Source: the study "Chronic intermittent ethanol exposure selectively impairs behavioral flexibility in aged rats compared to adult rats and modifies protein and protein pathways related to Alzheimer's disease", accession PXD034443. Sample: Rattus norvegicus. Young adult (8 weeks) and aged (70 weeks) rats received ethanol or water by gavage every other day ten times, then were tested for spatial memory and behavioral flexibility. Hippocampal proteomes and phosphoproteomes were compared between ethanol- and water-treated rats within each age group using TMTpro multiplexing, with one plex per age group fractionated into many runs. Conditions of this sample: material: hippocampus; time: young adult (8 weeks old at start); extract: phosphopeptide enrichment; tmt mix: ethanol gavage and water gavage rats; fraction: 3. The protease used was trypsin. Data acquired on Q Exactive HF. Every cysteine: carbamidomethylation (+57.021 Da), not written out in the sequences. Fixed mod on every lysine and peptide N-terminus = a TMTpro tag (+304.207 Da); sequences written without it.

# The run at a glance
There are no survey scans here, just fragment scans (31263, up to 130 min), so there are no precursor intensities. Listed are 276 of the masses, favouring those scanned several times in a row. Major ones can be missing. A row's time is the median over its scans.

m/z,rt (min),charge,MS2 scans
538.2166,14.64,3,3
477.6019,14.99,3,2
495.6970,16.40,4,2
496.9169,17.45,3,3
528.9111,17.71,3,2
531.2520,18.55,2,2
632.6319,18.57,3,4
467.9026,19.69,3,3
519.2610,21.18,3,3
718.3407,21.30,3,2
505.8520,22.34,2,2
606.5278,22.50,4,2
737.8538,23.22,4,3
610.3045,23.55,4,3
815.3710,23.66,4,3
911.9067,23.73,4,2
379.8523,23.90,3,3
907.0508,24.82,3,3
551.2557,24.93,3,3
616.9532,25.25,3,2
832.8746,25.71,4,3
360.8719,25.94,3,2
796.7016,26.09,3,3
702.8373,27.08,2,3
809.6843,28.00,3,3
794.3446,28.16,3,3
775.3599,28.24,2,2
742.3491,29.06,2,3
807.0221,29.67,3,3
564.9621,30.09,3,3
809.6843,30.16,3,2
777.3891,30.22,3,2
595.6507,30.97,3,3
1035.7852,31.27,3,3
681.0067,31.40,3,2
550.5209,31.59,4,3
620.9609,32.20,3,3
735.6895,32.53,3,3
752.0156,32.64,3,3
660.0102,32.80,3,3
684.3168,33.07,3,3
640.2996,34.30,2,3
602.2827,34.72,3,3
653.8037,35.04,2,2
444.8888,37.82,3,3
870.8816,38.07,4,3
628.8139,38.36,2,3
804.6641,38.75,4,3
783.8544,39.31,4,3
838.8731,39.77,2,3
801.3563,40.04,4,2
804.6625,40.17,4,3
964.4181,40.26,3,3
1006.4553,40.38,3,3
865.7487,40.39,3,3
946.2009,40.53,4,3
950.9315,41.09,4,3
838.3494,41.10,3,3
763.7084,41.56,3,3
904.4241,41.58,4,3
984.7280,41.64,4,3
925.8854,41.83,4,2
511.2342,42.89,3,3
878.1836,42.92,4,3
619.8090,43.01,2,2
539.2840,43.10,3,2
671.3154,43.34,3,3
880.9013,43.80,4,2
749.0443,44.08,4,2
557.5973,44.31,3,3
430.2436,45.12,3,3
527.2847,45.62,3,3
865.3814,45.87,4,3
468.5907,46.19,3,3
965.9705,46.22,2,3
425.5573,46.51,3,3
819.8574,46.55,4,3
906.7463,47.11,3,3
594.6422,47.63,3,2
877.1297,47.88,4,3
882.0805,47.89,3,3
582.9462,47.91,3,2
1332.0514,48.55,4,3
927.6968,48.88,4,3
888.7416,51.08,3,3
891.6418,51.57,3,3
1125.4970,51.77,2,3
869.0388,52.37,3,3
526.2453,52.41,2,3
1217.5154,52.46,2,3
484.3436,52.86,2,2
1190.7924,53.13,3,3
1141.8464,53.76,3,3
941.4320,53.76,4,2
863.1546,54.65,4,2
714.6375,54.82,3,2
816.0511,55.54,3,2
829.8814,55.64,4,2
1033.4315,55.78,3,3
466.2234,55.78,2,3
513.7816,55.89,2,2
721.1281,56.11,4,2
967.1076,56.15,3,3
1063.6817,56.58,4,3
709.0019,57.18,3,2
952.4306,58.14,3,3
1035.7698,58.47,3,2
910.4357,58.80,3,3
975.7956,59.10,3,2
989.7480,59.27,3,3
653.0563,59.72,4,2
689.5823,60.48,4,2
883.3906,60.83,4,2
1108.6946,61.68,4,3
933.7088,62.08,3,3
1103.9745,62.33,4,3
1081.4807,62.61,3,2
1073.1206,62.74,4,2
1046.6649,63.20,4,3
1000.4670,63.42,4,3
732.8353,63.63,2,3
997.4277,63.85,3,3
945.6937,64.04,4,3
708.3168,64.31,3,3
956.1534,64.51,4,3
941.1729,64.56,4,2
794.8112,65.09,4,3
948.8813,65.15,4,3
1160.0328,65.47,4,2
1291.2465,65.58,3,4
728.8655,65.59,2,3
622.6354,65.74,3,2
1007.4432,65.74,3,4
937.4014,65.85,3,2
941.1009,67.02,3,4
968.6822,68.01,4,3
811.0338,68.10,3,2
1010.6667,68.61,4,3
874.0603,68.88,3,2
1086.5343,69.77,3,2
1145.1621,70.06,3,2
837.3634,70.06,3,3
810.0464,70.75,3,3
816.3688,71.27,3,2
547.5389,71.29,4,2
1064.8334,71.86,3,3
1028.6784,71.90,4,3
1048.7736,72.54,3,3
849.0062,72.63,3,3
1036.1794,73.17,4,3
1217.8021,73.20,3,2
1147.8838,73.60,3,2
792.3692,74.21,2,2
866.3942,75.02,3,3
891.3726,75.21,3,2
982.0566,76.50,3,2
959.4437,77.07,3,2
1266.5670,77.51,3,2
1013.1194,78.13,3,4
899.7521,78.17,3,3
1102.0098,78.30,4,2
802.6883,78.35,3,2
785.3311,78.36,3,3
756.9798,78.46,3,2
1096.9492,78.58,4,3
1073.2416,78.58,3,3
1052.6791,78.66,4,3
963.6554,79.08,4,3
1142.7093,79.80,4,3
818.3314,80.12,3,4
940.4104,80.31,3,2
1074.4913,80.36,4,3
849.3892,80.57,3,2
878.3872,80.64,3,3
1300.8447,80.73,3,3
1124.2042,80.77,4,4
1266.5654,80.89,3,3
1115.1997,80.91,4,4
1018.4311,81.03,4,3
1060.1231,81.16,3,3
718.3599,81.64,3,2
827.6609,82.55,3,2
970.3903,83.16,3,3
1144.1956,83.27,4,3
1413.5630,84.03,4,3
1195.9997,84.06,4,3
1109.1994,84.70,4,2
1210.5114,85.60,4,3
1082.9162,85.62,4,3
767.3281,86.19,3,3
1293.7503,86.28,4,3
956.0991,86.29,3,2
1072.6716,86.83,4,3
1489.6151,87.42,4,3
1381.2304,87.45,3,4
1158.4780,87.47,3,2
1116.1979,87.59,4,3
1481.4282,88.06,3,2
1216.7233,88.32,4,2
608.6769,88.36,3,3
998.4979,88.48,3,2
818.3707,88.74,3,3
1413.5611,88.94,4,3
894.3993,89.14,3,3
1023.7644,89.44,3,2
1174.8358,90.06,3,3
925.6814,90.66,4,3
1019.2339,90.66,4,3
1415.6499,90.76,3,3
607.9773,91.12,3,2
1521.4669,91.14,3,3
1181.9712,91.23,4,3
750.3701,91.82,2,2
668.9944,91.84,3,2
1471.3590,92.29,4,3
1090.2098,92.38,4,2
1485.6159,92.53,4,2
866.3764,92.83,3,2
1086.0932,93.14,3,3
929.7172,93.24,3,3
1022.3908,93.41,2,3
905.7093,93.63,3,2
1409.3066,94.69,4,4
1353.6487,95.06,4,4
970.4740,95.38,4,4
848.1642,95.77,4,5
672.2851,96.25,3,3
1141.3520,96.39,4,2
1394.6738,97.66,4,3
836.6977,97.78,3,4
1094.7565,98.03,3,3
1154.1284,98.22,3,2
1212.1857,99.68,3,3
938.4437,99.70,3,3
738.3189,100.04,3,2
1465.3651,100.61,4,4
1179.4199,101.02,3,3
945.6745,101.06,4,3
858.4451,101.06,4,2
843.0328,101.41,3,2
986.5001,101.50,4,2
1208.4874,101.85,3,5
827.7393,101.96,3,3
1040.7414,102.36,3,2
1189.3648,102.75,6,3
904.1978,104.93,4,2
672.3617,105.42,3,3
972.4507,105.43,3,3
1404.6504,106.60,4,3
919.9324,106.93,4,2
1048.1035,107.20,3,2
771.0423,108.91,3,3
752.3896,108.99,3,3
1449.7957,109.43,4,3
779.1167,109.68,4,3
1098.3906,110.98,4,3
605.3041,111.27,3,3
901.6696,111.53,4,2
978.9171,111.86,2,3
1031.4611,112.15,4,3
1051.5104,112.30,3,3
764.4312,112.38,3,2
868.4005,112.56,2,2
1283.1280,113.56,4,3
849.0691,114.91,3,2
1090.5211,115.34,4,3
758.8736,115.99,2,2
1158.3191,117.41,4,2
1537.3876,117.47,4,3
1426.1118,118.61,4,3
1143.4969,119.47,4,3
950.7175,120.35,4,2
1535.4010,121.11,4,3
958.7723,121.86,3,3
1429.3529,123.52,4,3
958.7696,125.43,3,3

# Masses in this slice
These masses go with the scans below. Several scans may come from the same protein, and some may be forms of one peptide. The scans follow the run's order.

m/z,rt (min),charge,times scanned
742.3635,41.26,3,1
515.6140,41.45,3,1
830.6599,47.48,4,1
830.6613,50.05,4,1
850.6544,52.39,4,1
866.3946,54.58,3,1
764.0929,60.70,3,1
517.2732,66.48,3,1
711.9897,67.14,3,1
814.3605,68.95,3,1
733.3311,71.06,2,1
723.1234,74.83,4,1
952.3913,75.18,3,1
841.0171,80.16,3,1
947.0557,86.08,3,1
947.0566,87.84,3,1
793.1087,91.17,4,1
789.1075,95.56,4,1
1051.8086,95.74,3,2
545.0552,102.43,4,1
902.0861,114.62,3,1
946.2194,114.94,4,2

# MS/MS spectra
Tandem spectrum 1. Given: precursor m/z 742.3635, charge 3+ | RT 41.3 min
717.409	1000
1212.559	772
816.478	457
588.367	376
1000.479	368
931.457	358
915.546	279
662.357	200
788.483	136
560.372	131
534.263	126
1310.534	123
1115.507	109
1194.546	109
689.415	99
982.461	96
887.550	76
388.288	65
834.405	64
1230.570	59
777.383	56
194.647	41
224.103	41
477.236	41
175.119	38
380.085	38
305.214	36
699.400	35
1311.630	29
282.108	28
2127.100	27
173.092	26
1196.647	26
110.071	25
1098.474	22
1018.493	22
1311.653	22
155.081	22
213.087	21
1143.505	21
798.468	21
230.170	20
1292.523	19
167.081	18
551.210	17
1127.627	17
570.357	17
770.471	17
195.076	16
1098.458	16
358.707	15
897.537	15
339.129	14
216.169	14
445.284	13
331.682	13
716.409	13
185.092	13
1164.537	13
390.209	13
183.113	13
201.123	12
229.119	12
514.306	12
Explained peaks: no ion series assigned
Top candidate: unknown

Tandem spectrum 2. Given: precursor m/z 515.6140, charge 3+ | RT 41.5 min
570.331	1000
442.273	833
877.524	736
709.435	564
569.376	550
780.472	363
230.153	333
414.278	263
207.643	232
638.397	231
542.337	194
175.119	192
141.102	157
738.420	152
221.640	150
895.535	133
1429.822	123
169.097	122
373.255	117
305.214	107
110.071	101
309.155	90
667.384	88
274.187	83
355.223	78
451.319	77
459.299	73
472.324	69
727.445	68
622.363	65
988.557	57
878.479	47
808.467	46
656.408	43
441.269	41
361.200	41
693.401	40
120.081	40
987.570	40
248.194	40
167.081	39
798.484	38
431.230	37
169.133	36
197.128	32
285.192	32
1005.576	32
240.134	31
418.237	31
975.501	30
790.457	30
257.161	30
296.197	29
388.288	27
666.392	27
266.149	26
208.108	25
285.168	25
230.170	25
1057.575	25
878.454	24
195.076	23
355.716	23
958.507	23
Explained peaks:
ion	m/z
imm. H	110.071
int PA-CO	141.102
int PA	169.097
int PV-CO	169.133
y1	175.119
int PV	197.128
b1^2	221.640
int PAA	240.134
y2-NH3	257.161
y2	274.187
y5^2	285.192
int PVV	296.197
cleaved tag	305.214
y7-H3PO4^2	355.223
b4-NH3^2	361.200
y3	373.255
a1	414.278
b1	442.273
y4	472.324
a2	542.337
y5	569.376
b2	570.331
y6-H3PO4	638.397
b3	667.384
y7-H3PO4	709.435
b4	738.420
y8-H3PO4	780.472
y9-H3PO4	877.524
y8	878.454
b6-H3PO4	878.479
y9	975.501
y10-H3PO4	1005.576
Top candidate: HQPAAS[Phospho]PVVVR
Certainty: firm
Also possible: none
Protein: Myelin-associated oligodendrocyte basic protein (Mobp, Q63327)

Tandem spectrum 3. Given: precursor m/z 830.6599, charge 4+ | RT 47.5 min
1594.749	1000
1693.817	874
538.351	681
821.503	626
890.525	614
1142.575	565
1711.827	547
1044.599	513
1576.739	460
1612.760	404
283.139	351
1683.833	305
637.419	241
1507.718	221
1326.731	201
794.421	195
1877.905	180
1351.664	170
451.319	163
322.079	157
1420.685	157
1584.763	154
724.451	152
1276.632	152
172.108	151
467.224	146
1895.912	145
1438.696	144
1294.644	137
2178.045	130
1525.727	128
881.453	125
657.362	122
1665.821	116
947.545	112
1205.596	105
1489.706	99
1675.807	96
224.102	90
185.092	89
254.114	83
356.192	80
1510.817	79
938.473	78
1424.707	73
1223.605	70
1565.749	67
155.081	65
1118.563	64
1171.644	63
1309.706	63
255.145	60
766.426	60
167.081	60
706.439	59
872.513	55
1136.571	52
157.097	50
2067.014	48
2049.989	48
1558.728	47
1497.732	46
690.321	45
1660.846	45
Explained peaks:
ion	m/z
int GP	155.081
int PS-CO	157.097
int PS-H2O	167.081
int PS	185.092
int PGQ	283.139
int PGS[Phospho]	322.079
y1	451.319
int PSPGQ	467.224
y2	538.351
y3	637.419
b4	657.362
y4-H2O	706.439
y4	724.451
a5	766.426
b5	794.421
y5	821.503
b6	881.453
y6-H3PO4	890.525
b7	938.473
y7-H3PO4	947.545
y8-H3PO4	1044.599
b9-H2O	1118.563
b9	1136.571
y8	1142.575
b10-H2O	1205.596
b10	1223.605
b11-H2O	1276.632
b11	1294.644
y11-H3PO4	1326.731
b12	1351.664
b13-H2O	1420.685
y11	1424.707
b13	1438.696
a14	1497.732
b14-H2O	1507.718
y13-H3PO4	1510.817
b14	1525.727
a15	1584.763
b15-H2O	1594.749
b15	1612.760
a16	1683.833
b16-H2O	1693.817
b16	1711.827
b18-H2O	1877.905
b18	1895.912
b20	2049.989
b21	2178.045
Top candidate: GSHAHSGPTSAGSSSVPSPGQPGS[Phospho]PSVSK
Certainty: firm
Also possible: none
Protein: Protein piccolo (Pclo, Q9JKS6)

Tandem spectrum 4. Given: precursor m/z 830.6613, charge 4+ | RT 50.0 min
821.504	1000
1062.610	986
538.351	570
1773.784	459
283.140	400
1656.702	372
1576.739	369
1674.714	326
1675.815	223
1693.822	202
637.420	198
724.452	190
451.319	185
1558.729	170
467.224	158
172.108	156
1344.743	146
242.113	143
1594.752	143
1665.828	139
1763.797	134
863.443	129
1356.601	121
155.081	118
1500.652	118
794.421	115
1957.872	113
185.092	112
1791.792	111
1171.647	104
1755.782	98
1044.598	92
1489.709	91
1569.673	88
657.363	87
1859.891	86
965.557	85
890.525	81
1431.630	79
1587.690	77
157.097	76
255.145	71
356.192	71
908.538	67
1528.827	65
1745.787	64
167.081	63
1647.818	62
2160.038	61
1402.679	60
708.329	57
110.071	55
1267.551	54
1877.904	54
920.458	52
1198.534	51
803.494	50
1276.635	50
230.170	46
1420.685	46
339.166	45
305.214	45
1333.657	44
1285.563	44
The same precursor as scan 3, but 3 min later. A modification may sit on another residue here, which would move the fragments between the two sites. Shared peaks include scan 3's b4, b5, y1, y2, y3, y4 and y5.
Explained peaks:
ion	m/z
imm. H	110.071
int GP	155.081
int PS-CO	157.097
int PS-H2O	167.081
int PS	185.092
int SPG	242.113
int PGQ	283.140
cleaved tag	305.214
int PSPG	339.166
y1	451.319
int PSPGQ	467.224
y2	538.351
y3	637.420
b4	657.363
y4	724.452
b5	794.421
y5-H2O	803.494
y5	821.504
b6-H3PO4	863.443
y6-H2O	890.525
y6	908.538
b7-H3PO4	920.458
y7	965.557
y8-H2O	1044.598
y8	1062.610
b9-H2O	1198.534
b11-H3PO4	1276.635
b10-H2O	1285.563
b12-H3PO4	1333.657
y11	1344.743
b11-H2O	1356.601
b13-H3PO4	1420.685
b12	1431.630
b13-H2O	1500.652
y13	1528.827
b14-H2O	1587.690
b15-H3PO4	1594.752
b15-H2O	1674.714
b16-H3PO4	1693.822
a16	1763.797
b16-H2O	1773.784
b16	1791.792
b18-H3PO4	1877.904
b18-H2O	1957.872
b21-H3PO4	2160.038
Top candidate: GSHAHS[Phospho]GPTSAGSSSVPSPGQPGSPSVSK
Certainty: good
Also possible: GSHAHSGPT[Phospho]SAGSSSVPSPGQPGSPSVSK (speculative); GSHAHSGPTS[Phospho]AGSSSVPSPGQPGSPSVSK (speculative)
Protein: Protein piccolo (Pclo, Q9JKS6)

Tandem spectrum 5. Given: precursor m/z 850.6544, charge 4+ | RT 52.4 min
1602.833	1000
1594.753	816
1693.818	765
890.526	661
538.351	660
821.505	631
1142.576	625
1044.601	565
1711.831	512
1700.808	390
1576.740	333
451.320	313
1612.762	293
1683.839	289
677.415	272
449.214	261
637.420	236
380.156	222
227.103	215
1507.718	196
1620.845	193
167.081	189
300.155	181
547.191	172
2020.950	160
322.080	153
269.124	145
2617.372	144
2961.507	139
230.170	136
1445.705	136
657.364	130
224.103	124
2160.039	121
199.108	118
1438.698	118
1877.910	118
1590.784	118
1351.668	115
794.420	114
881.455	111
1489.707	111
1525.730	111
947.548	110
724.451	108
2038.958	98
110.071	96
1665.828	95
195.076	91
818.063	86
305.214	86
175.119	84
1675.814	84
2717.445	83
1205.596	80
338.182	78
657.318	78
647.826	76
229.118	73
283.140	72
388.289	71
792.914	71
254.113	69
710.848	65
Against scan 4, the neutral mass is about 79.97 Da heavier. Recurring here: scan 4's b4, b5, y1, y2, y3, y4 and y5. Moved by the same mass: that scan's y8 to 1142.576.
Explained peaks:
ion	m/z
imm. H	110.071
int PT	199.108
int PGQ	283.140
cleaved tag	305.214
int S[Phospho]PG	322.080
y1	451.320
y2	538.351
int PS[Phospho]PGQ	547.191
y3	637.420
b11^2	647.826
b4	657.364
b13-H2O^2	710.848
y4	724.451
b5	794.420
y5	821.505
b6	881.455
y6-H3PO4	890.526
y7-H3PO4	947.548
y8-H3PO4	1044.601
y8	1142.576
b10-H2O	1205.596
b12	1351.668
b13	1438.698
b14-H2O	1507.718
b14	1525.730
y13-H3PO4	1590.784
b15-H2O	1594.753
b15	1612.762
a16	1683.839
b16-H2O	1693.818
b16	1711.831
b18-H3PO4	1877.910
b21-H3PO4	2160.039
Top candidate: GSHAHSGPTSAGSSSVPS[Phospho]PGQPGS[Phospho]PSVSK
Certainty: firm
Also possible: none
Protein: Protein piccolo (Pclo, Q9JKS6)

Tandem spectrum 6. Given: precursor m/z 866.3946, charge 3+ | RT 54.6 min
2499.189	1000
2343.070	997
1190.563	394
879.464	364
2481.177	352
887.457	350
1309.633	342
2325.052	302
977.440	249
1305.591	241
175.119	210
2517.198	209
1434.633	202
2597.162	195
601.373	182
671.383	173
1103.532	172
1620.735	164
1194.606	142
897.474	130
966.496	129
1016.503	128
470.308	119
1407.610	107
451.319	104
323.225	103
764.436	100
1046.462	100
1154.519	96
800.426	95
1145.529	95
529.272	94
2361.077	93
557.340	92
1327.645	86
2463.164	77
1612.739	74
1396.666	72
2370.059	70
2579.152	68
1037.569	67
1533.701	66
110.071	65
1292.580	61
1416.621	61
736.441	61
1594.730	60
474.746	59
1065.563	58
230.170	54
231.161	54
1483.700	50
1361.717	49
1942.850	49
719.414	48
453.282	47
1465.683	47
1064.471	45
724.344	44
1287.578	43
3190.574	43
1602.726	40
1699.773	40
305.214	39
Explained peaks:
ion	m/z
y1	175.119
b1^2	231.161
cleaved tag	305.214
y4-NH3	453.282
y4	470.308
y5	557.340
b3-H3PO4	601.373
y6	671.383
b4-H3PO4	764.436
y7	800.426
b5-H3PO4	879.464
y8	887.457
b6-H3PO4	966.496
b5	977.440
y9	1016.503
b6-H2O	1046.462
b6	1064.471
b7-H3PO4	1065.563
y10	1103.532
b7-H2O	1145.529
y11	1190.563
b8-H3PO4	1194.606
y12-H2O	1287.578
b8	1292.580
y12	1305.591
b9-H3PO4	1309.633
b10-H3PO4	1396.666
b9	1407.610
y13-H2O	1416.621
y13	1434.633
b11-H3PO4	1483.700
y14	1533.701
y15-H2O	1602.726
b12-H3PO4	1612.739
y15	1620.735
b13-H3PO4	1699.773
b15-H3PO4	1942.850
precursor	2597.162
Top candidate: RAS[Phospho]YDSVEDSSESENSPVVR
Certainty: firm
Also possible: none
Protein: Protein piccolo (Pclo, Q9JKS6)

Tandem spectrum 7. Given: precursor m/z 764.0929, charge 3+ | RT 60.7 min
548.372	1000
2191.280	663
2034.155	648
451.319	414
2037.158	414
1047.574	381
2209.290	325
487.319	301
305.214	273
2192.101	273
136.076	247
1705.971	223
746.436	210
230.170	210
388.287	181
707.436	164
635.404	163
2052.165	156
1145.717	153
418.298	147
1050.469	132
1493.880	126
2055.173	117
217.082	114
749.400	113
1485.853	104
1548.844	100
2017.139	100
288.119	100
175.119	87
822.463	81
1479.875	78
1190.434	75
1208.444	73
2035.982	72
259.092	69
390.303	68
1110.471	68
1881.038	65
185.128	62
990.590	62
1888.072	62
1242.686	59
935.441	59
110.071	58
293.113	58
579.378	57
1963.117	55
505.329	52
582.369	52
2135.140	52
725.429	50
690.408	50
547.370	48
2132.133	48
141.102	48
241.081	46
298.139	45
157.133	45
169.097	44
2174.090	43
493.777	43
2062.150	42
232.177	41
Explained peaks:
ion	m/z
cleaved tag	305.214
a1	390.303
b1	418.298
y1	451.319
b2-H3PO4	487.319
y2	579.378
y3-NH3	690.408
y3	707.436
y4	822.463
y6	1047.574
b5-H3PO4	1145.717
y7	1479.875
b8-H3PO4	1485.853
y9	1705.971
Top candidate: IS[Phospho]PEKPQDQQK
Certainty: firm
Also possible: none
Protein: Protein piccolo (Pclo, Q9JKS6)

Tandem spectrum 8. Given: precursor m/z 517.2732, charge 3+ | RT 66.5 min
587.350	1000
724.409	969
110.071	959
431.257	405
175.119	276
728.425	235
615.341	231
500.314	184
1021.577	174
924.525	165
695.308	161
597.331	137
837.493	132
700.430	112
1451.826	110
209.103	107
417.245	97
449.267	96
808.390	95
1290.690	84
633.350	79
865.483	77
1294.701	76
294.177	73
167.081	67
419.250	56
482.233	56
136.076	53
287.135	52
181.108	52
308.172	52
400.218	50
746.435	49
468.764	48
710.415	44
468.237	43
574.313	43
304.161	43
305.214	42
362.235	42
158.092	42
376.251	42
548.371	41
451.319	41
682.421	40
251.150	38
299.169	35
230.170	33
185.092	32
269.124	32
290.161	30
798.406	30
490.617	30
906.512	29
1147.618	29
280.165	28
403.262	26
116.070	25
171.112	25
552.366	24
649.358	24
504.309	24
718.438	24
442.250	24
Explained peaks:
ion	m/z
imm. H	110.071
y1-NH3	158.092
int PS-H2O	167.081
int AV	171.112
y1	175.119
int HA-CO	181.108
int PS	185.092
int HA	209.103
int LH	251.150
y2-NH3	287.135
y5^2	294.177
y2	304.161
cleaved tag	305.214
int HAV	308.172
b1	362.235
y3-NH3	400.218
y3	417.245
y7^2	419.250
b2-H3PO4	431.257
b7-H3PO4^2	468.764
b6^2	482.233
y5	587.350
b4-H3PO4	615.341
b4-H2O	695.308
y6	724.409
b5-H3PO4	728.425
b5-H2O	808.390
y7	837.493
b6-H3PO4	865.483
y8-H2O	906.512
y8	924.525
y9	1021.577
Top candidate: GS[Phospho]PSLHAVLER
Certainty: firm
Also possible: none
Protein: Diacylglycerol lipase-alpha (Dagla, Q5YLM1)

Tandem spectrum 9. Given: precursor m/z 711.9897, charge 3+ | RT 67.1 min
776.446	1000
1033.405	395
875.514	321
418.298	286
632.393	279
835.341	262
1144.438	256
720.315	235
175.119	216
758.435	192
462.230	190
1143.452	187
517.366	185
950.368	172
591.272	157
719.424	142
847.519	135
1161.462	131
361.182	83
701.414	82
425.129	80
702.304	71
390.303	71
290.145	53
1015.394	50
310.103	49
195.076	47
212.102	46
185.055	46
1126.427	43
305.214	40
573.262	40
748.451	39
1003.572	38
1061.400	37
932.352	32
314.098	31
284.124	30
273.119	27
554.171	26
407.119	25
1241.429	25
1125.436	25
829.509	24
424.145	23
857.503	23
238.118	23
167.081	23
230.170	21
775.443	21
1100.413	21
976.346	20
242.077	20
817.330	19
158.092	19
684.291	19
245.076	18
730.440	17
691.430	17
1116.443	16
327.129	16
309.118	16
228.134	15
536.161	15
Explained peaks:
ion	m/z
y1-NH3	158.092
y1	175.119
int VQ	228.134
int DE	245.076
y2-NH3	273.119
y2	290.145
cleaved tag	305.214
y3	361.182
a1	390.303
b1	418.298
y4	462.230
b2	517.366
y5-H2O	573.262
y5	591.272
b3	632.393
a4	691.430
b4-H2O	701.414
y6-H2O	702.304
b4	719.424
y6	720.315
a5	748.451
b5-H2O	758.435
b5	776.446
y7-H2O	817.330
y7	835.341
a6	847.519
b6-H2O	857.503
b6	875.514
y8-H2O	932.352
y8	950.368
b7	1003.572
y9-H3PO4	1033.405
y10-H3PO4	1161.462
y10-H2O	1241.429
Top candidate: IVDSGVQT[Phospho]DDEETADR
Certainty: firm
Also possible: none
Protein: Protein piccolo (Pclo, Q9JKS6)

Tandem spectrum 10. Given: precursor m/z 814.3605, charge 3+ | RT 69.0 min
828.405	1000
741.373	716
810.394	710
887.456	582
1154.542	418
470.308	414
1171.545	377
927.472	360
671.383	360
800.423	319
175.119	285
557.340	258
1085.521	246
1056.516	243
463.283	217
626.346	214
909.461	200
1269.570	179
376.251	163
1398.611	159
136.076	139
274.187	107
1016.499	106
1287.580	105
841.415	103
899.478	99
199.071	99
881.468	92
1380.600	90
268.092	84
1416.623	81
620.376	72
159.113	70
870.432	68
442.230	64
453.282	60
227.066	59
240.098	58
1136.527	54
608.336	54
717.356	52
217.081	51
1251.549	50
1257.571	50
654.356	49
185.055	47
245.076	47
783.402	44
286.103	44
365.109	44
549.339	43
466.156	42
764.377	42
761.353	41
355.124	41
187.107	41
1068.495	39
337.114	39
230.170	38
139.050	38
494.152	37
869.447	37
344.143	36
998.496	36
Compared with scan 6, the neutral mass is about 156.10 Da lighter. The peaks in common include scan 6's y1, y4, y5, y6, y7, y8 and y9.
Explained peaks:
ion	m/z
imm. Y	136.076
int SV-CO	159.113
y1	175.119
int SV	187.107
int ES-H2O	199.071
int ES	217.081
int ED-H2O	227.066
int ED	245.076
y2	274.187
int VED	344.143
b1	376.251
y4-NH3	453.282
b2	463.283
y4	470.308
y5	557.340
b3-H2O	608.336
b3	626.346
y6-NH3	654.356
y6	671.383
b4	741.373
y7-NH3	783.402
y7	800.423
b5-H2O	810.394
b5	828.405
y8-H2O	869.447
y8-NH3	870.432
y8	887.456
a6	899.478
b6-H2O	909.461
b6	927.472
y9-H2O	998.496
y9	1016.499
b7	1056.516
y10-H3PO4	1085.521
b8	1171.545
y12-H3PO4	1287.580
y13-H3PO4	1416.623
Top candidate: ASYDSVEDSS[Phospho]ESENSPVVR
Certainty: good
Also possible: ASYDSVEDS[Phospho]SESENSPVVR (speculative)
Protein: Protein piccolo (Pclo, Q9JKS6)

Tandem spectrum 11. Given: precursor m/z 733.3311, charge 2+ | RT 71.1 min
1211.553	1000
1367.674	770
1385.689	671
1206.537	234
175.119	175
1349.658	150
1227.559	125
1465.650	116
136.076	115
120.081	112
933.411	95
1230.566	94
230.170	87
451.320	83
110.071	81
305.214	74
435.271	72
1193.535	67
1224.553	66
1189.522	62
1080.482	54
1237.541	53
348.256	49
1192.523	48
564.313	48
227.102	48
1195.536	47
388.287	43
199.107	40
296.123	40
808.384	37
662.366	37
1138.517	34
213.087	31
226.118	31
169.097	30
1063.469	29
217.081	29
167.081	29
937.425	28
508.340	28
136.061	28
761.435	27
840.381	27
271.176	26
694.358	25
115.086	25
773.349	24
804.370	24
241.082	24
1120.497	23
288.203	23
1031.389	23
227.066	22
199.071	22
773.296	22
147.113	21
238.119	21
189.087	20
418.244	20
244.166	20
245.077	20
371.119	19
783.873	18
Explained peaks:
ion	m/z
imm. F	120.081
y1	175.119
y2-NH3	271.176
y2	288.203
cleaved tag	305.214
y3-NH3	418.244
y3	435.271
y4	564.313
b4	773.296
b5-H3PO4	804.370
y6	808.384
b6-H3PO4	933.411
y7	937.425
b6	1031.389
b7-H3PO4	1080.482
precursor	1465.650
Top candidate: GS[Phospho]EDEEFIR
Certainty: good
Also possible: none
Protein: Protein piccolo (Pclo, Q9JKS6)

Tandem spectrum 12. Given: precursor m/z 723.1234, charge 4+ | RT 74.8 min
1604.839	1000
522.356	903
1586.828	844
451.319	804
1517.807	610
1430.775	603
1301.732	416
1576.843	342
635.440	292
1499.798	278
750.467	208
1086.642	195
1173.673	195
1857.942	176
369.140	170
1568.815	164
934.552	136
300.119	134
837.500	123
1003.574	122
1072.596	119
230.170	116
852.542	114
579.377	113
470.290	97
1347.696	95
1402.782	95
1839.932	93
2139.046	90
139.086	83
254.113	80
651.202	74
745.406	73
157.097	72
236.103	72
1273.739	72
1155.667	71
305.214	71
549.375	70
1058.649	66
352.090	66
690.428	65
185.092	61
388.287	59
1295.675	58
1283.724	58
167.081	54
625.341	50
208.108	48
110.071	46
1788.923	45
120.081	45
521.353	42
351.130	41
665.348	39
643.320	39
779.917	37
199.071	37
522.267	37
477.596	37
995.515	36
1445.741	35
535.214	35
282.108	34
Explained peaks:
ion	m/z
imm. F	120.081
int SP-CO	157.097
int SP-H2O	167.081
int SP	185.092
int PSD-H2O	282.108
int PSD	300.119
cleaved tag	305.214
int PSS[Phospho]	352.090
y1	451.319
b3^2	470.290
y2	522.356
y3	635.440
y9^2	643.320
int PSS[Phospho]PSD	651.202
y4	750.467
y5	837.500
b2	852.542
y6	934.552
y7-H3PO4	1003.574
a4	1058.649
b4	1086.642
b5-H2O	1155.667
b5	1173.673
a6	1273.739
b6-H2O	1283.724
b6	1301.732
a7	1402.782
b7	1430.775
b8-H2O	1499.798
b8	1517.807
a9	1576.843
b9-H2O	1586.828
b9	1604.839
b11	1788.923
b12-H3PO4	1857.942
Top candidate: KDSFSQESSPSS[Phospho]PSDLAK
Certainty: firm
Also possible: none
Protein: Protein piccolo (Pclo, Q9JKS6)

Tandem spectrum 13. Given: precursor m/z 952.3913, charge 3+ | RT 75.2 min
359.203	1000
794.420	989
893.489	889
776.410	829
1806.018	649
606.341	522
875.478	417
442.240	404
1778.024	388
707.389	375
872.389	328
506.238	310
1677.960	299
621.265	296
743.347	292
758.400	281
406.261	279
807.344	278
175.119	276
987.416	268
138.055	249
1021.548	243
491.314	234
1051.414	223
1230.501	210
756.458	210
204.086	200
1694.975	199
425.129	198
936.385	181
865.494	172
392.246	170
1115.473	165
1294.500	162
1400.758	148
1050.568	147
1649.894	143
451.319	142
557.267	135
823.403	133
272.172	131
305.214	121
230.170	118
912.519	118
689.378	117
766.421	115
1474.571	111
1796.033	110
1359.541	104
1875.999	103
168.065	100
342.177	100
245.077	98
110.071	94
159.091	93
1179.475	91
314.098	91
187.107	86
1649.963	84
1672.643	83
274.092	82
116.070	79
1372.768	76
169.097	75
Explained peaks:
ion	m/z
imm. W	159.091
int SV-H2O	169.097
y1	175.119
int SV	187.107
int DE	245.077
cleaved tag	305.214
y3-NH3	342.177
y3	359.203
b1	392.246
y4-CH4SO	442.240
b2	491.314
y4	506.238
y5-CH4SO	557.267
b3	606.341
y5	621.265
b4-H2O	689.378
b4	707.389
y6-CH4SO	743.347
a5	766.421
b5-H2O	776.410
b5	794.420
y6	807.344
a6	865.494
y7-CH4SO	872.389
b6-H2O	875.478
b6	893.489
y7	936.385
y8-CH4SO	987.416
b7	1021.548
y8	1051.414
y9-CH4SO	1115.473
y9	1179.475
y10-CH4SO	1230.501
y10	1294.500
y11-CH4SO	1359.541
y12-CH4SO	1474.571
Top candidate: SVDTSVQT[Phospho]DDEDQDEWDM[Oxidation]PSR
Certainty: firm
Also possible: none
Protein: Protein piccolo (Pclo, Q9JKS6)

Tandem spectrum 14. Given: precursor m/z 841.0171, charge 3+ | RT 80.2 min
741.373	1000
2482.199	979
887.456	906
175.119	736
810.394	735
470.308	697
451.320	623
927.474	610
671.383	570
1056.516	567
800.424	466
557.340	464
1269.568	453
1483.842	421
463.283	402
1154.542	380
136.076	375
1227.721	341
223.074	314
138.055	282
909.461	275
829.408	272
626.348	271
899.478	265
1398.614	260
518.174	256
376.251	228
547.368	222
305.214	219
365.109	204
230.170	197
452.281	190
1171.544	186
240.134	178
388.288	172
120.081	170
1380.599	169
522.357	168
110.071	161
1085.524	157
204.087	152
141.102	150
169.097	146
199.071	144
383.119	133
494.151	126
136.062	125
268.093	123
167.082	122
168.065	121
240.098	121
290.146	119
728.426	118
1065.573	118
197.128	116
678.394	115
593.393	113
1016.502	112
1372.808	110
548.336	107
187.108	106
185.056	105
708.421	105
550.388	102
Against scan 10, the neutral mass is about 79.97 Da heavier. Recurring here: scan 10's b8, y1, y4, y5, y6, y7, y8 and y9.
Explained peaks:
ion	m/z
imm. Y	136.076
int SV-H2O	169.097
y1	175.119
int SV	187.108
int PV	197.128
cleaved tag	305.214
b1	376.251
b2	463.283
y4	470.308
y5	557.340
b3	626.348
y6	671.383
b4	741.373
y7	800.424
b5-H2O	810.394
y8	887.456
a6	899.478
b6-H2O	909.461
b6	927.474
y9	1016.502
b7	1056.516
y10-H3PO4	1085.524
b8	1171.544
Top candidate: ASYDSVEDS[Phospho]S[Phospho]ESENSPVVR
Certainty: firm
Also possible: none
Protein: Protein piccolo (Pclo, Q9JKS6)

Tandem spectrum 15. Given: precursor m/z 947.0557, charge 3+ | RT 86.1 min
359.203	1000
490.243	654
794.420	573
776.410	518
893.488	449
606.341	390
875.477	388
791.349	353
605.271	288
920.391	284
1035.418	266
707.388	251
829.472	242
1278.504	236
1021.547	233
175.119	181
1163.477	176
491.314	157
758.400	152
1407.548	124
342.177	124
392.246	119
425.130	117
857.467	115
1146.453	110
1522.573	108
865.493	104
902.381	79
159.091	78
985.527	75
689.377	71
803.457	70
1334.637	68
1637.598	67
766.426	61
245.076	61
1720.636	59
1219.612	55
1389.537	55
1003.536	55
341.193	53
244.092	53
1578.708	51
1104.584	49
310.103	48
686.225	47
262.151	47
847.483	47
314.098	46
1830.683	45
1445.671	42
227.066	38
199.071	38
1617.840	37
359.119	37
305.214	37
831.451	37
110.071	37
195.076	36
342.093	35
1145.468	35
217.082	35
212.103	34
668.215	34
Against scan 13, this peptide measures about 16.01 Da lighter. Shared peaks include that scan's b2, b3, b4, b5, b6, b7, y1 and y3. Moved by the same mass: scan 13's y4 to 490.243, y5 to 605.271, y6 to 791.349, y7 to 920.391, y8 to 1035.418.
Explained peaks:
ion	m/z
imm. W	159.091
y1	175.119
int DT-H2O	199.071
int DT	217.082
int DE-H2O	227.066
int DQ	244.092
int DE	245.076
y2	262.151
cleaved tag	305.214
y3-H2O	341.193
y3-NH3	342.177
int DQD	359.119
y3	359.203
b1	392.246
y4	490.243
b2	491.314
y5	605.271
b3	606.341
b4-H2O	689.377
b4	707.388
a5	766.426
b5-H2O	776.410
y6	791.349
b5	794.420
a6	865.493
b6-H2O	875.477
b6	893.488
y7-H2O	902.381
y7	920.391
b7-H2O	1003.536
b7	1021.547
y8	1035.418
b8-H3PO4	1104.584
y9-H2O	1145.468
y9-NH3	1146.453
y9	1163.477
b9-H3PO4	1219.612
y10	1278.504
b10-H3PO4	1334.637
y11-H2O	1389.537
y11	1407.548
y12	1522.573
b12-H3PO4	1578.708
y13	1637.598
y14-H3PO4	1720.636
Top candidate: SVDTSVQT[Phospho]DDEDQDEWDMPSR
Certainty: firm
Also possible: none
Protein: Protein piccolo (Pclo, Q9JKS6)

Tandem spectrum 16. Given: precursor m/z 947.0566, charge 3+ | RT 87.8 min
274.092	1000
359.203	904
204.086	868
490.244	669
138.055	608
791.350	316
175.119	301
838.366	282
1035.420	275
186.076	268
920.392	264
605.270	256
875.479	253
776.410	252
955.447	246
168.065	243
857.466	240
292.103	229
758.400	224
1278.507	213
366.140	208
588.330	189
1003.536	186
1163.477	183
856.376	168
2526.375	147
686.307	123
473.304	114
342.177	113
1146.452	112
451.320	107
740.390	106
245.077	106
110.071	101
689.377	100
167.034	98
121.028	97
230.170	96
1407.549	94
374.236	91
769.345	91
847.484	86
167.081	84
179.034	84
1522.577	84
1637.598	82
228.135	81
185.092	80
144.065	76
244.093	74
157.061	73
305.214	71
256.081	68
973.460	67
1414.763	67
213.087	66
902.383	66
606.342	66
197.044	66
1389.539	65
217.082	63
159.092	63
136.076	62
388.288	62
The same precursor as scan 15, but 2 min later. A modification may sit on another residue here, which would move the fragments between the two sites. Recurring here: scan 15's y6, y7, y8, y9, y10, y11, y12 and y13.
Explained peaks:
ion	m/z
imm. W	159.092
int PS-H2O	167.081
y1	175.119
int PS	185.092
int DT	217.082
int VQ	228.135
int DQ	244.093
int DE	245.077
cleaved tag	305.214
y3-NH3	342.177
y3	359.203
b2-H3PO4	473.304
y4	490.244
b3-H3PO4	588.330
y5	605.270
b3	686.307
b4-H3PO4	689.377
b4-H2O	769.345
b5-H3PO4	776.410
y6	791.350
b5-H2O	856.376
b6-H3PO4	875.479
y7-H2O	902.383
y7	920.392
b6-H2O	955.447
b6	973.460
b7-H3PO4	1003.536
y8	1035.420
y9-NH3	1146.452
y9	1163.477
y10	1278.507
y11-H2O	1389.539
y11	1407.549
y12	1522.577
y13	1637.598
Top candidate: S[Phospho]VDTSVQTDDEDQDEWDMPSR
Certainty: firm
Also possible: none
Protein: Protein piccolo (Pclo, Q9JKS6)

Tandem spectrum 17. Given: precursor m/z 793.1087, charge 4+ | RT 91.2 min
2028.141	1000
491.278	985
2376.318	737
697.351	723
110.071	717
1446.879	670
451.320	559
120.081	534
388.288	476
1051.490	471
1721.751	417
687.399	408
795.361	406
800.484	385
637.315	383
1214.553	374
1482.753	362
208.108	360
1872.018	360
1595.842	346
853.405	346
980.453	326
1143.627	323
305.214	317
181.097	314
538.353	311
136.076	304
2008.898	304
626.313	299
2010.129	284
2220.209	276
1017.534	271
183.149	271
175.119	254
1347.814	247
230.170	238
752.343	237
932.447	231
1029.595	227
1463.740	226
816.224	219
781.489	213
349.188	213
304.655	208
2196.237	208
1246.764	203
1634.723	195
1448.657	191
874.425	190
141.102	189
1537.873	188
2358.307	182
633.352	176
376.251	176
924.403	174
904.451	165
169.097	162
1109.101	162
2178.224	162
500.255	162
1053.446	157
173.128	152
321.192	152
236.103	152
Explained peaks:
ion	m/z
imm. H	110.071
imm. F	120.081
imm. Y	136.076
y1	175.119
cleaved tag	305.214
y4	500.255
b3	626.313
b4-CH4SO	633.352
y5	637.315
b4	697.351
y6	752.343
b6-H3PO4	853.405
y8	980.453
y9	1051.490
y10	1214.553
b11	1448.657
y14	1634.723
b14	1721.751
y18	2008.898
Top candidate: SSM[Oxidation]ASS[Phospho]PISSISADSFYADIDHHTSR
Certainty: fair
Also possible: SSM[Oxidation]AS[Phospho]SPISSISADSFYADIDHHTSR (speculative)
Protein: a variant or close relative of Protein piccolo (Pclo, Q9JKS6)

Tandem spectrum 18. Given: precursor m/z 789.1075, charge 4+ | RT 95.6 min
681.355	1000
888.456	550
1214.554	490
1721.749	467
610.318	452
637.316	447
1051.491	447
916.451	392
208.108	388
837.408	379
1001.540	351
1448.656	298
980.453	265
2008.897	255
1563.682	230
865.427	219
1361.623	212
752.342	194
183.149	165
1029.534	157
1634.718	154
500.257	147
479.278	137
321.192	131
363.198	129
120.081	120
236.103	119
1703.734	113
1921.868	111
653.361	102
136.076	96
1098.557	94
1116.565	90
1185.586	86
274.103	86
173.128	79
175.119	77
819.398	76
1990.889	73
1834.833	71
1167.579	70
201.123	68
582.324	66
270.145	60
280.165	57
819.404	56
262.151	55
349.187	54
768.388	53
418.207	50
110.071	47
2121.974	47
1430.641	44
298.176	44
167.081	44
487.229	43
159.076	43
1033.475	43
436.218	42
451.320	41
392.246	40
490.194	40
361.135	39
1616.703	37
Explained peaks:
ion	m/z
imm. H	110.071
imm. F	120.081
imm. Y	136.076
int AS	159.076
int IS-CO	173.128
y1	175.119
int IS	201.123
y2	262.151
int SAD	274.103
int PIS-H2O	280.165
int PIS	298.176
int SADS	361.135
y3	363.198
b1	392.246
b2	479.278
y4	500.257
a3	582.324
b3	610.318
y5	637.316
a4	653.361
b4	681.355
y6	752.342
b5	768.388
b6-H3PO4	837.408
y7	865.427
y8	980.453
y9-H2O	1033.475
y9	1051.491
y10	1214.554
y11	1361.623
y12-H2O	1430.641
y12	1448.656
y13	1563.682
y14-H2O	1616.703
y14	1634.718
y15-H2O	1703.734
y15	1721.749
y16	1834.833
y17	1921.868
y18-H2O	1990.889
y18	2008.897
y19	2121.974
Top candidate: SSMASS[Phospho]PISSISADSFYADIDHHTSR
Certainty: firm
Also possible: none
Protein: a variant or close relative of Protein piccolo (Pclo, Q9JKS6)

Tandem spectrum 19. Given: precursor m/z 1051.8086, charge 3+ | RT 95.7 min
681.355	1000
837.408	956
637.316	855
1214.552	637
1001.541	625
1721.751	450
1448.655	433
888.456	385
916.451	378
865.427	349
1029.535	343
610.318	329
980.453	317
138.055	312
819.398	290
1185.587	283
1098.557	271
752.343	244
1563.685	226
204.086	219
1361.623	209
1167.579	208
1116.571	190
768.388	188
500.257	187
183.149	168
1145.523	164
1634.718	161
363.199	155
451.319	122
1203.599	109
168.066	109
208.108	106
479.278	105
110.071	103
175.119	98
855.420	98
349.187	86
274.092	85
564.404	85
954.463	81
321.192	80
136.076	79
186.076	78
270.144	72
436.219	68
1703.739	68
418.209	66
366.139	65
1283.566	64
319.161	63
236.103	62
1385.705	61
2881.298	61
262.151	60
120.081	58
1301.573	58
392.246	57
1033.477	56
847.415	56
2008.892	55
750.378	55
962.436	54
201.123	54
Same neutral mass as scan 18, at another charge and at about the same time. Recurring here: scan 18's y8, y10, y11, y12, y13, y14, y15 and y18.
Explained peaks:
ion	m/z
imm. H	110.071
imm. F	120.081
imm. Y	136.076
y1	175.119
int IS	201.123
y2	262.151
y5^2	319.161
y3	363.199
b1	392.246
b2	479.278
y4	500.257
b3	610.318
y5	637.316
b4	681.355
b5-H2O	750.378
y6	752.343
b5	768.388
b6-H3PO4	837.408
y7-H2O	847.415
y7	865.427
y8-H2O	962.436
y8	980.453
y9-H2O	1033.477
b8	1145.523
y10	1214.552
b10-H2O	1301.573
y11	1361.623
y12	1448.655
y13	1563.685
y14	1634.718
y15-H2O	1703.739
y15	1721.751
y18	2008.892
Top candidate: SSMASS[Phospho]PISSISADSFYADIDHHTSR
Certainty: good
Also possible: none
Protein: a variant or close relative of Protein piccolo (Pclo, Q9JKS6)

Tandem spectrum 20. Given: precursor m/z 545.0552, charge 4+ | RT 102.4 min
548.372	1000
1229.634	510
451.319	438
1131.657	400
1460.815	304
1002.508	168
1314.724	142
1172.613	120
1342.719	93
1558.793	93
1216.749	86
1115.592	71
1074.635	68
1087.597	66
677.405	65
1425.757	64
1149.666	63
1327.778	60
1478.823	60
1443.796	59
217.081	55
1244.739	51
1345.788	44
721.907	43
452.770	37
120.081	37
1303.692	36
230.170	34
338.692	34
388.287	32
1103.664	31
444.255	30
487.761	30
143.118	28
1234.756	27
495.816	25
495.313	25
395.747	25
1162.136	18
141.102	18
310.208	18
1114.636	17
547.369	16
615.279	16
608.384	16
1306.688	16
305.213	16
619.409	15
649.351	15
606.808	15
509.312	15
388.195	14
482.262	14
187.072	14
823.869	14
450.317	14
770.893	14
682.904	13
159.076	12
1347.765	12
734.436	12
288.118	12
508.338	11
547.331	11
Explained peaks:
ion	m/z
imm. F	120.081
int DA-CO	159.076
int DA	187.072
int TD	217.081
int TDA	288.118
cleaved tag	305.213
y3^2	310.208
b3^2	388.195
b4-H3PO4^2	395.747
y1	451.319
b5-H3PO4^2	452.770
b6-H3PO4^2	509.312
y2	548.372
b8-NH3^2	606.808
b2	608.384
y3	619.409
b3-H3PO4	677.405
y4	734.436
b11-H2O^2	770.893
b5	1002.508
b7-H3PO4	1074.635
a6	1087.597
b6	1115.592
b8-H3PO4	1131.657
b7	1172.613
b8	1229.634
b9-H3PO4	1244.739
a9	1314.724
b9	1342.719
b10-H3PO4	1345.788
b10-H2O	1425.757
b11-H3PO4	1460.815
b11	1558.793
Top candidate: RFS[Phospho]LNLGGITDAPK
Certainty: firm
Also possible: none
Protein: Protein piccolo (Pclo, Q9JKS6)

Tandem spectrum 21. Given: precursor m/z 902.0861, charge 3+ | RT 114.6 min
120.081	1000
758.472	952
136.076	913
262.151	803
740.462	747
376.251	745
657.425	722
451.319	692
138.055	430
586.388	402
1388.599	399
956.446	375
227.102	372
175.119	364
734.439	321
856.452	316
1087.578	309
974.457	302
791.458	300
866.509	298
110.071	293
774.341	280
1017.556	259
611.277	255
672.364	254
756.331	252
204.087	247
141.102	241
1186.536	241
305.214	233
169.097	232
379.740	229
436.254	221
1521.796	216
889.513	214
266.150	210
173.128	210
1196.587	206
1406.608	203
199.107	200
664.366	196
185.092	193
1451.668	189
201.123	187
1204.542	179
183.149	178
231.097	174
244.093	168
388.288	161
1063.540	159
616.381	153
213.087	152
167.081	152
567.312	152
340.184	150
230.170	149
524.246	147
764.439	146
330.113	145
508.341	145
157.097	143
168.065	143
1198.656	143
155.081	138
Explained peaks:
ion	m/z
imm. F	120.081
imm. Y	136.076
int LS-CO	173.128
y1	175.119
int LS	201.123
int TE-H2O	213.087
int TE	231.097
y2	262.151
cleaved tag	305.214
b1	376.251
y4	524.246
b3	586.388
y5	611.277
b4	657.425
b5-H2O	740.462
y6-H2O	756.331
b5	758.472
y6	774.341
b6	889.513
y8-H2O	956.446
y8	974.457
b8-H3PO4	1087.578
y10-H2O	1186.536
y10	1204.542
y12-H2O	1388.599
y12	1406.608
Top candidate: APLATMES[Phospho]LSDTESLYSFDSR
Certainty: fair
Also possible: APLATMESLSDTES[Phospho]LYSFDSR (speculative)
Protein: Diacylglycerol lipase-alpha (Dagla, Q5YLM1)

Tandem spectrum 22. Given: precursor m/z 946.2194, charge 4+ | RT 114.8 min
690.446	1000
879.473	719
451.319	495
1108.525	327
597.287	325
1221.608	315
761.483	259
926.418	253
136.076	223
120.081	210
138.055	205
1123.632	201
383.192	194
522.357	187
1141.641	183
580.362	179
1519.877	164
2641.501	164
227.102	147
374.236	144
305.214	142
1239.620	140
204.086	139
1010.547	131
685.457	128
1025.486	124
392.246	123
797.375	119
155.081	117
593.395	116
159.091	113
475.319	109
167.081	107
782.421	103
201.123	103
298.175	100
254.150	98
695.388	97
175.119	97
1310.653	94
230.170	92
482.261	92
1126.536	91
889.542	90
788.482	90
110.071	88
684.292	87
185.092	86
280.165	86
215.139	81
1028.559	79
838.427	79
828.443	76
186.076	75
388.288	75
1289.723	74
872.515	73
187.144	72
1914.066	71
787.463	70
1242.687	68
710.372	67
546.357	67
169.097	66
Explained peaks:
ion	m/z
imm. Y	136.076
int IPS-H2O	280.165
int IPS	298.175
cleaved tag	305.214
b1	392.246
y1	451.319
y2	580.362
y3	695.388
y4	782.421
b5	787.463
y5	879.473
y9	1289.723
b10	1310.653
Top candidate: SPQGLSDTGYSS[Phospho]DGISGSLGEIPSLIPSDEK
Certainty: speculative
Also possible: SPQGLSDTGYSSDGIS[Phospho]GSLGEIPSLIPSDEK (speculative); SPQGLSDTGYSSDGISGS[Phospho]LGEIPSLIPSDEK (speculative); SPQGLSDTGYS[Phospho]SDGISGSLGEIPSLIPSDEK (speculative)
Protein: Protein piccolo (Pclo, Q9JKS6), if the peptide is right

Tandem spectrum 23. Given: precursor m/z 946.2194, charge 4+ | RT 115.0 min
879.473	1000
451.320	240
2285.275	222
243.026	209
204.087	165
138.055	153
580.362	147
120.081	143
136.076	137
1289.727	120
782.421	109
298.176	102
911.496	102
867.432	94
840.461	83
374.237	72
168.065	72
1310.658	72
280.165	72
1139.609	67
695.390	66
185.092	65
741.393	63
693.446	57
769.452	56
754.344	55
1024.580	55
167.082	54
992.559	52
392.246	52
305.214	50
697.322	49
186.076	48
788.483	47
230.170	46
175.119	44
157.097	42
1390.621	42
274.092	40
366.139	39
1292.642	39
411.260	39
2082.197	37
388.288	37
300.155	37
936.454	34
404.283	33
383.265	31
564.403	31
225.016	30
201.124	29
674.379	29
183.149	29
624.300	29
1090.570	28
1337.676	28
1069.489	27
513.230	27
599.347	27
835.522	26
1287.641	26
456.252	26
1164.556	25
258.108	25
Explained peaks:
ion	m/z
imm. Y	136.076
int PS-CO	157.097
int PS-H2O	167.082
int PS	185.092
int LS	201.124
int IPS-H2O	280.165
int IPS	298.176
int LGE	300.155
cleaved tag	305.214
int IPSL	411.260
y1	451.320
y2	580.362
b3-H3PO4	599.347
y3	695.390
b3	697.322
b4	754.344
b5-H3PO4	769.452
y4	782.421
b5	867.432
y5	879.473
b6-H2O	936.454
y6	992.559
b7	1069.489
y9	1289.727
b10-H3PO4	1292.642
b10	1390.621
Top candidate: S[Phospho]PQGLSDTGYSSDGISGSLGEIPSLIPSDEK
Certainty: good
Also possible: none
Protein: Protein piccolo (Pclo, Q9JKS6)

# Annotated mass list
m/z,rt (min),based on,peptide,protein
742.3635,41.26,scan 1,unknown,-
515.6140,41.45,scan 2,HQPAAS[Phospho]PVVVR,Mobp
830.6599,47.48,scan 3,GSHAHSGPTSAGSSSVPSPGQPGS[Phospho]PSVSK,Pclo
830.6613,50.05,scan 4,GSHAHS[Phospho]GPTSAGSSSVPSPGQPGSPSVSK (site uncertain),Pclo
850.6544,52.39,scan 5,GSHAHSGPTSAGSSSVPS[Phospho]PGQPGS[Phospho]PSVSK,Pclo
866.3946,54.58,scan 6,RAS[Phospho]YDSVEDSSESENSPVVR,Pclo
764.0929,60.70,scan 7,IS[Phospho]PEKPQDQQK,Pclo
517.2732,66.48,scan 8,GS[Phospho]PSLHAVLER,Dagla
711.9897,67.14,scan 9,IVDSGVQT[Phospho]DDEETADR,Pclo
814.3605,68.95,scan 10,ASYDSVEDSS[Phospho]ESENSPVVR (site uncertain),Pclo
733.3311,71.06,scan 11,GS[Phospho]EDEEFIR,Pclo
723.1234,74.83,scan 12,KDSFSQESSPSS[Phospho]PSDLAK,Pclo
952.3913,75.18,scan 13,SVDTSVQT[Phospho]DDEDQDEWDM[Oxidation]PSR,Pclo
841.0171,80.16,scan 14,ASYDSVEDS[Phospho]S[Phospho]ESENSPVVR,Pclo
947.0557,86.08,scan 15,SVDTSVQT[Phospho]DDEDQDEWDMPSR,Pclo
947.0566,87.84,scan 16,S[Phospho]VDTSVQTDDEDQDEWDMPSR,Pclo
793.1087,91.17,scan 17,SSM[Oxidation]ASS[Phospho]PISSISADSFYADIDHHTSR (site uncertain),a variant or close relative of Pclo
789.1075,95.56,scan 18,SSMASS[Phospho]PISSISADSFYADIDHHTSR,a variant or close relative of Pclo
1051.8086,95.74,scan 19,SSMASS[Phospho]PISSISADSFYADIDHHTSR,a variant or close relative of Pclo
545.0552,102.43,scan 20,RFS[Phospho]LNLGGITDAPK,Pclo
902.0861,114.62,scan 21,APLATMES[Phospho]LSDTESLYSFDSR (site uncertain),Dagla
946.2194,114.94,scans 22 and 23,S[Phospho]PQGLSDTGYSSDGISGSLGEIPSLIPSDEK,Pclo

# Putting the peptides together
- Scans 3, 4, 5, 6, 7, 9, 10, 11, 12, 13, 14, 15, 16, 17, 18, 19, 20 and 23: 11 peptides of Protein piccolo (Pclo, Q9JKS6) or of its close relatives. Scan 22 may belong here too.
- Scans 8 and 21: 2 peptides of Diacylglycerol lipase-alpha (Dagla, Q5YLM1). These scans cover residues 777-797 and 807-817 of its 1044 residues.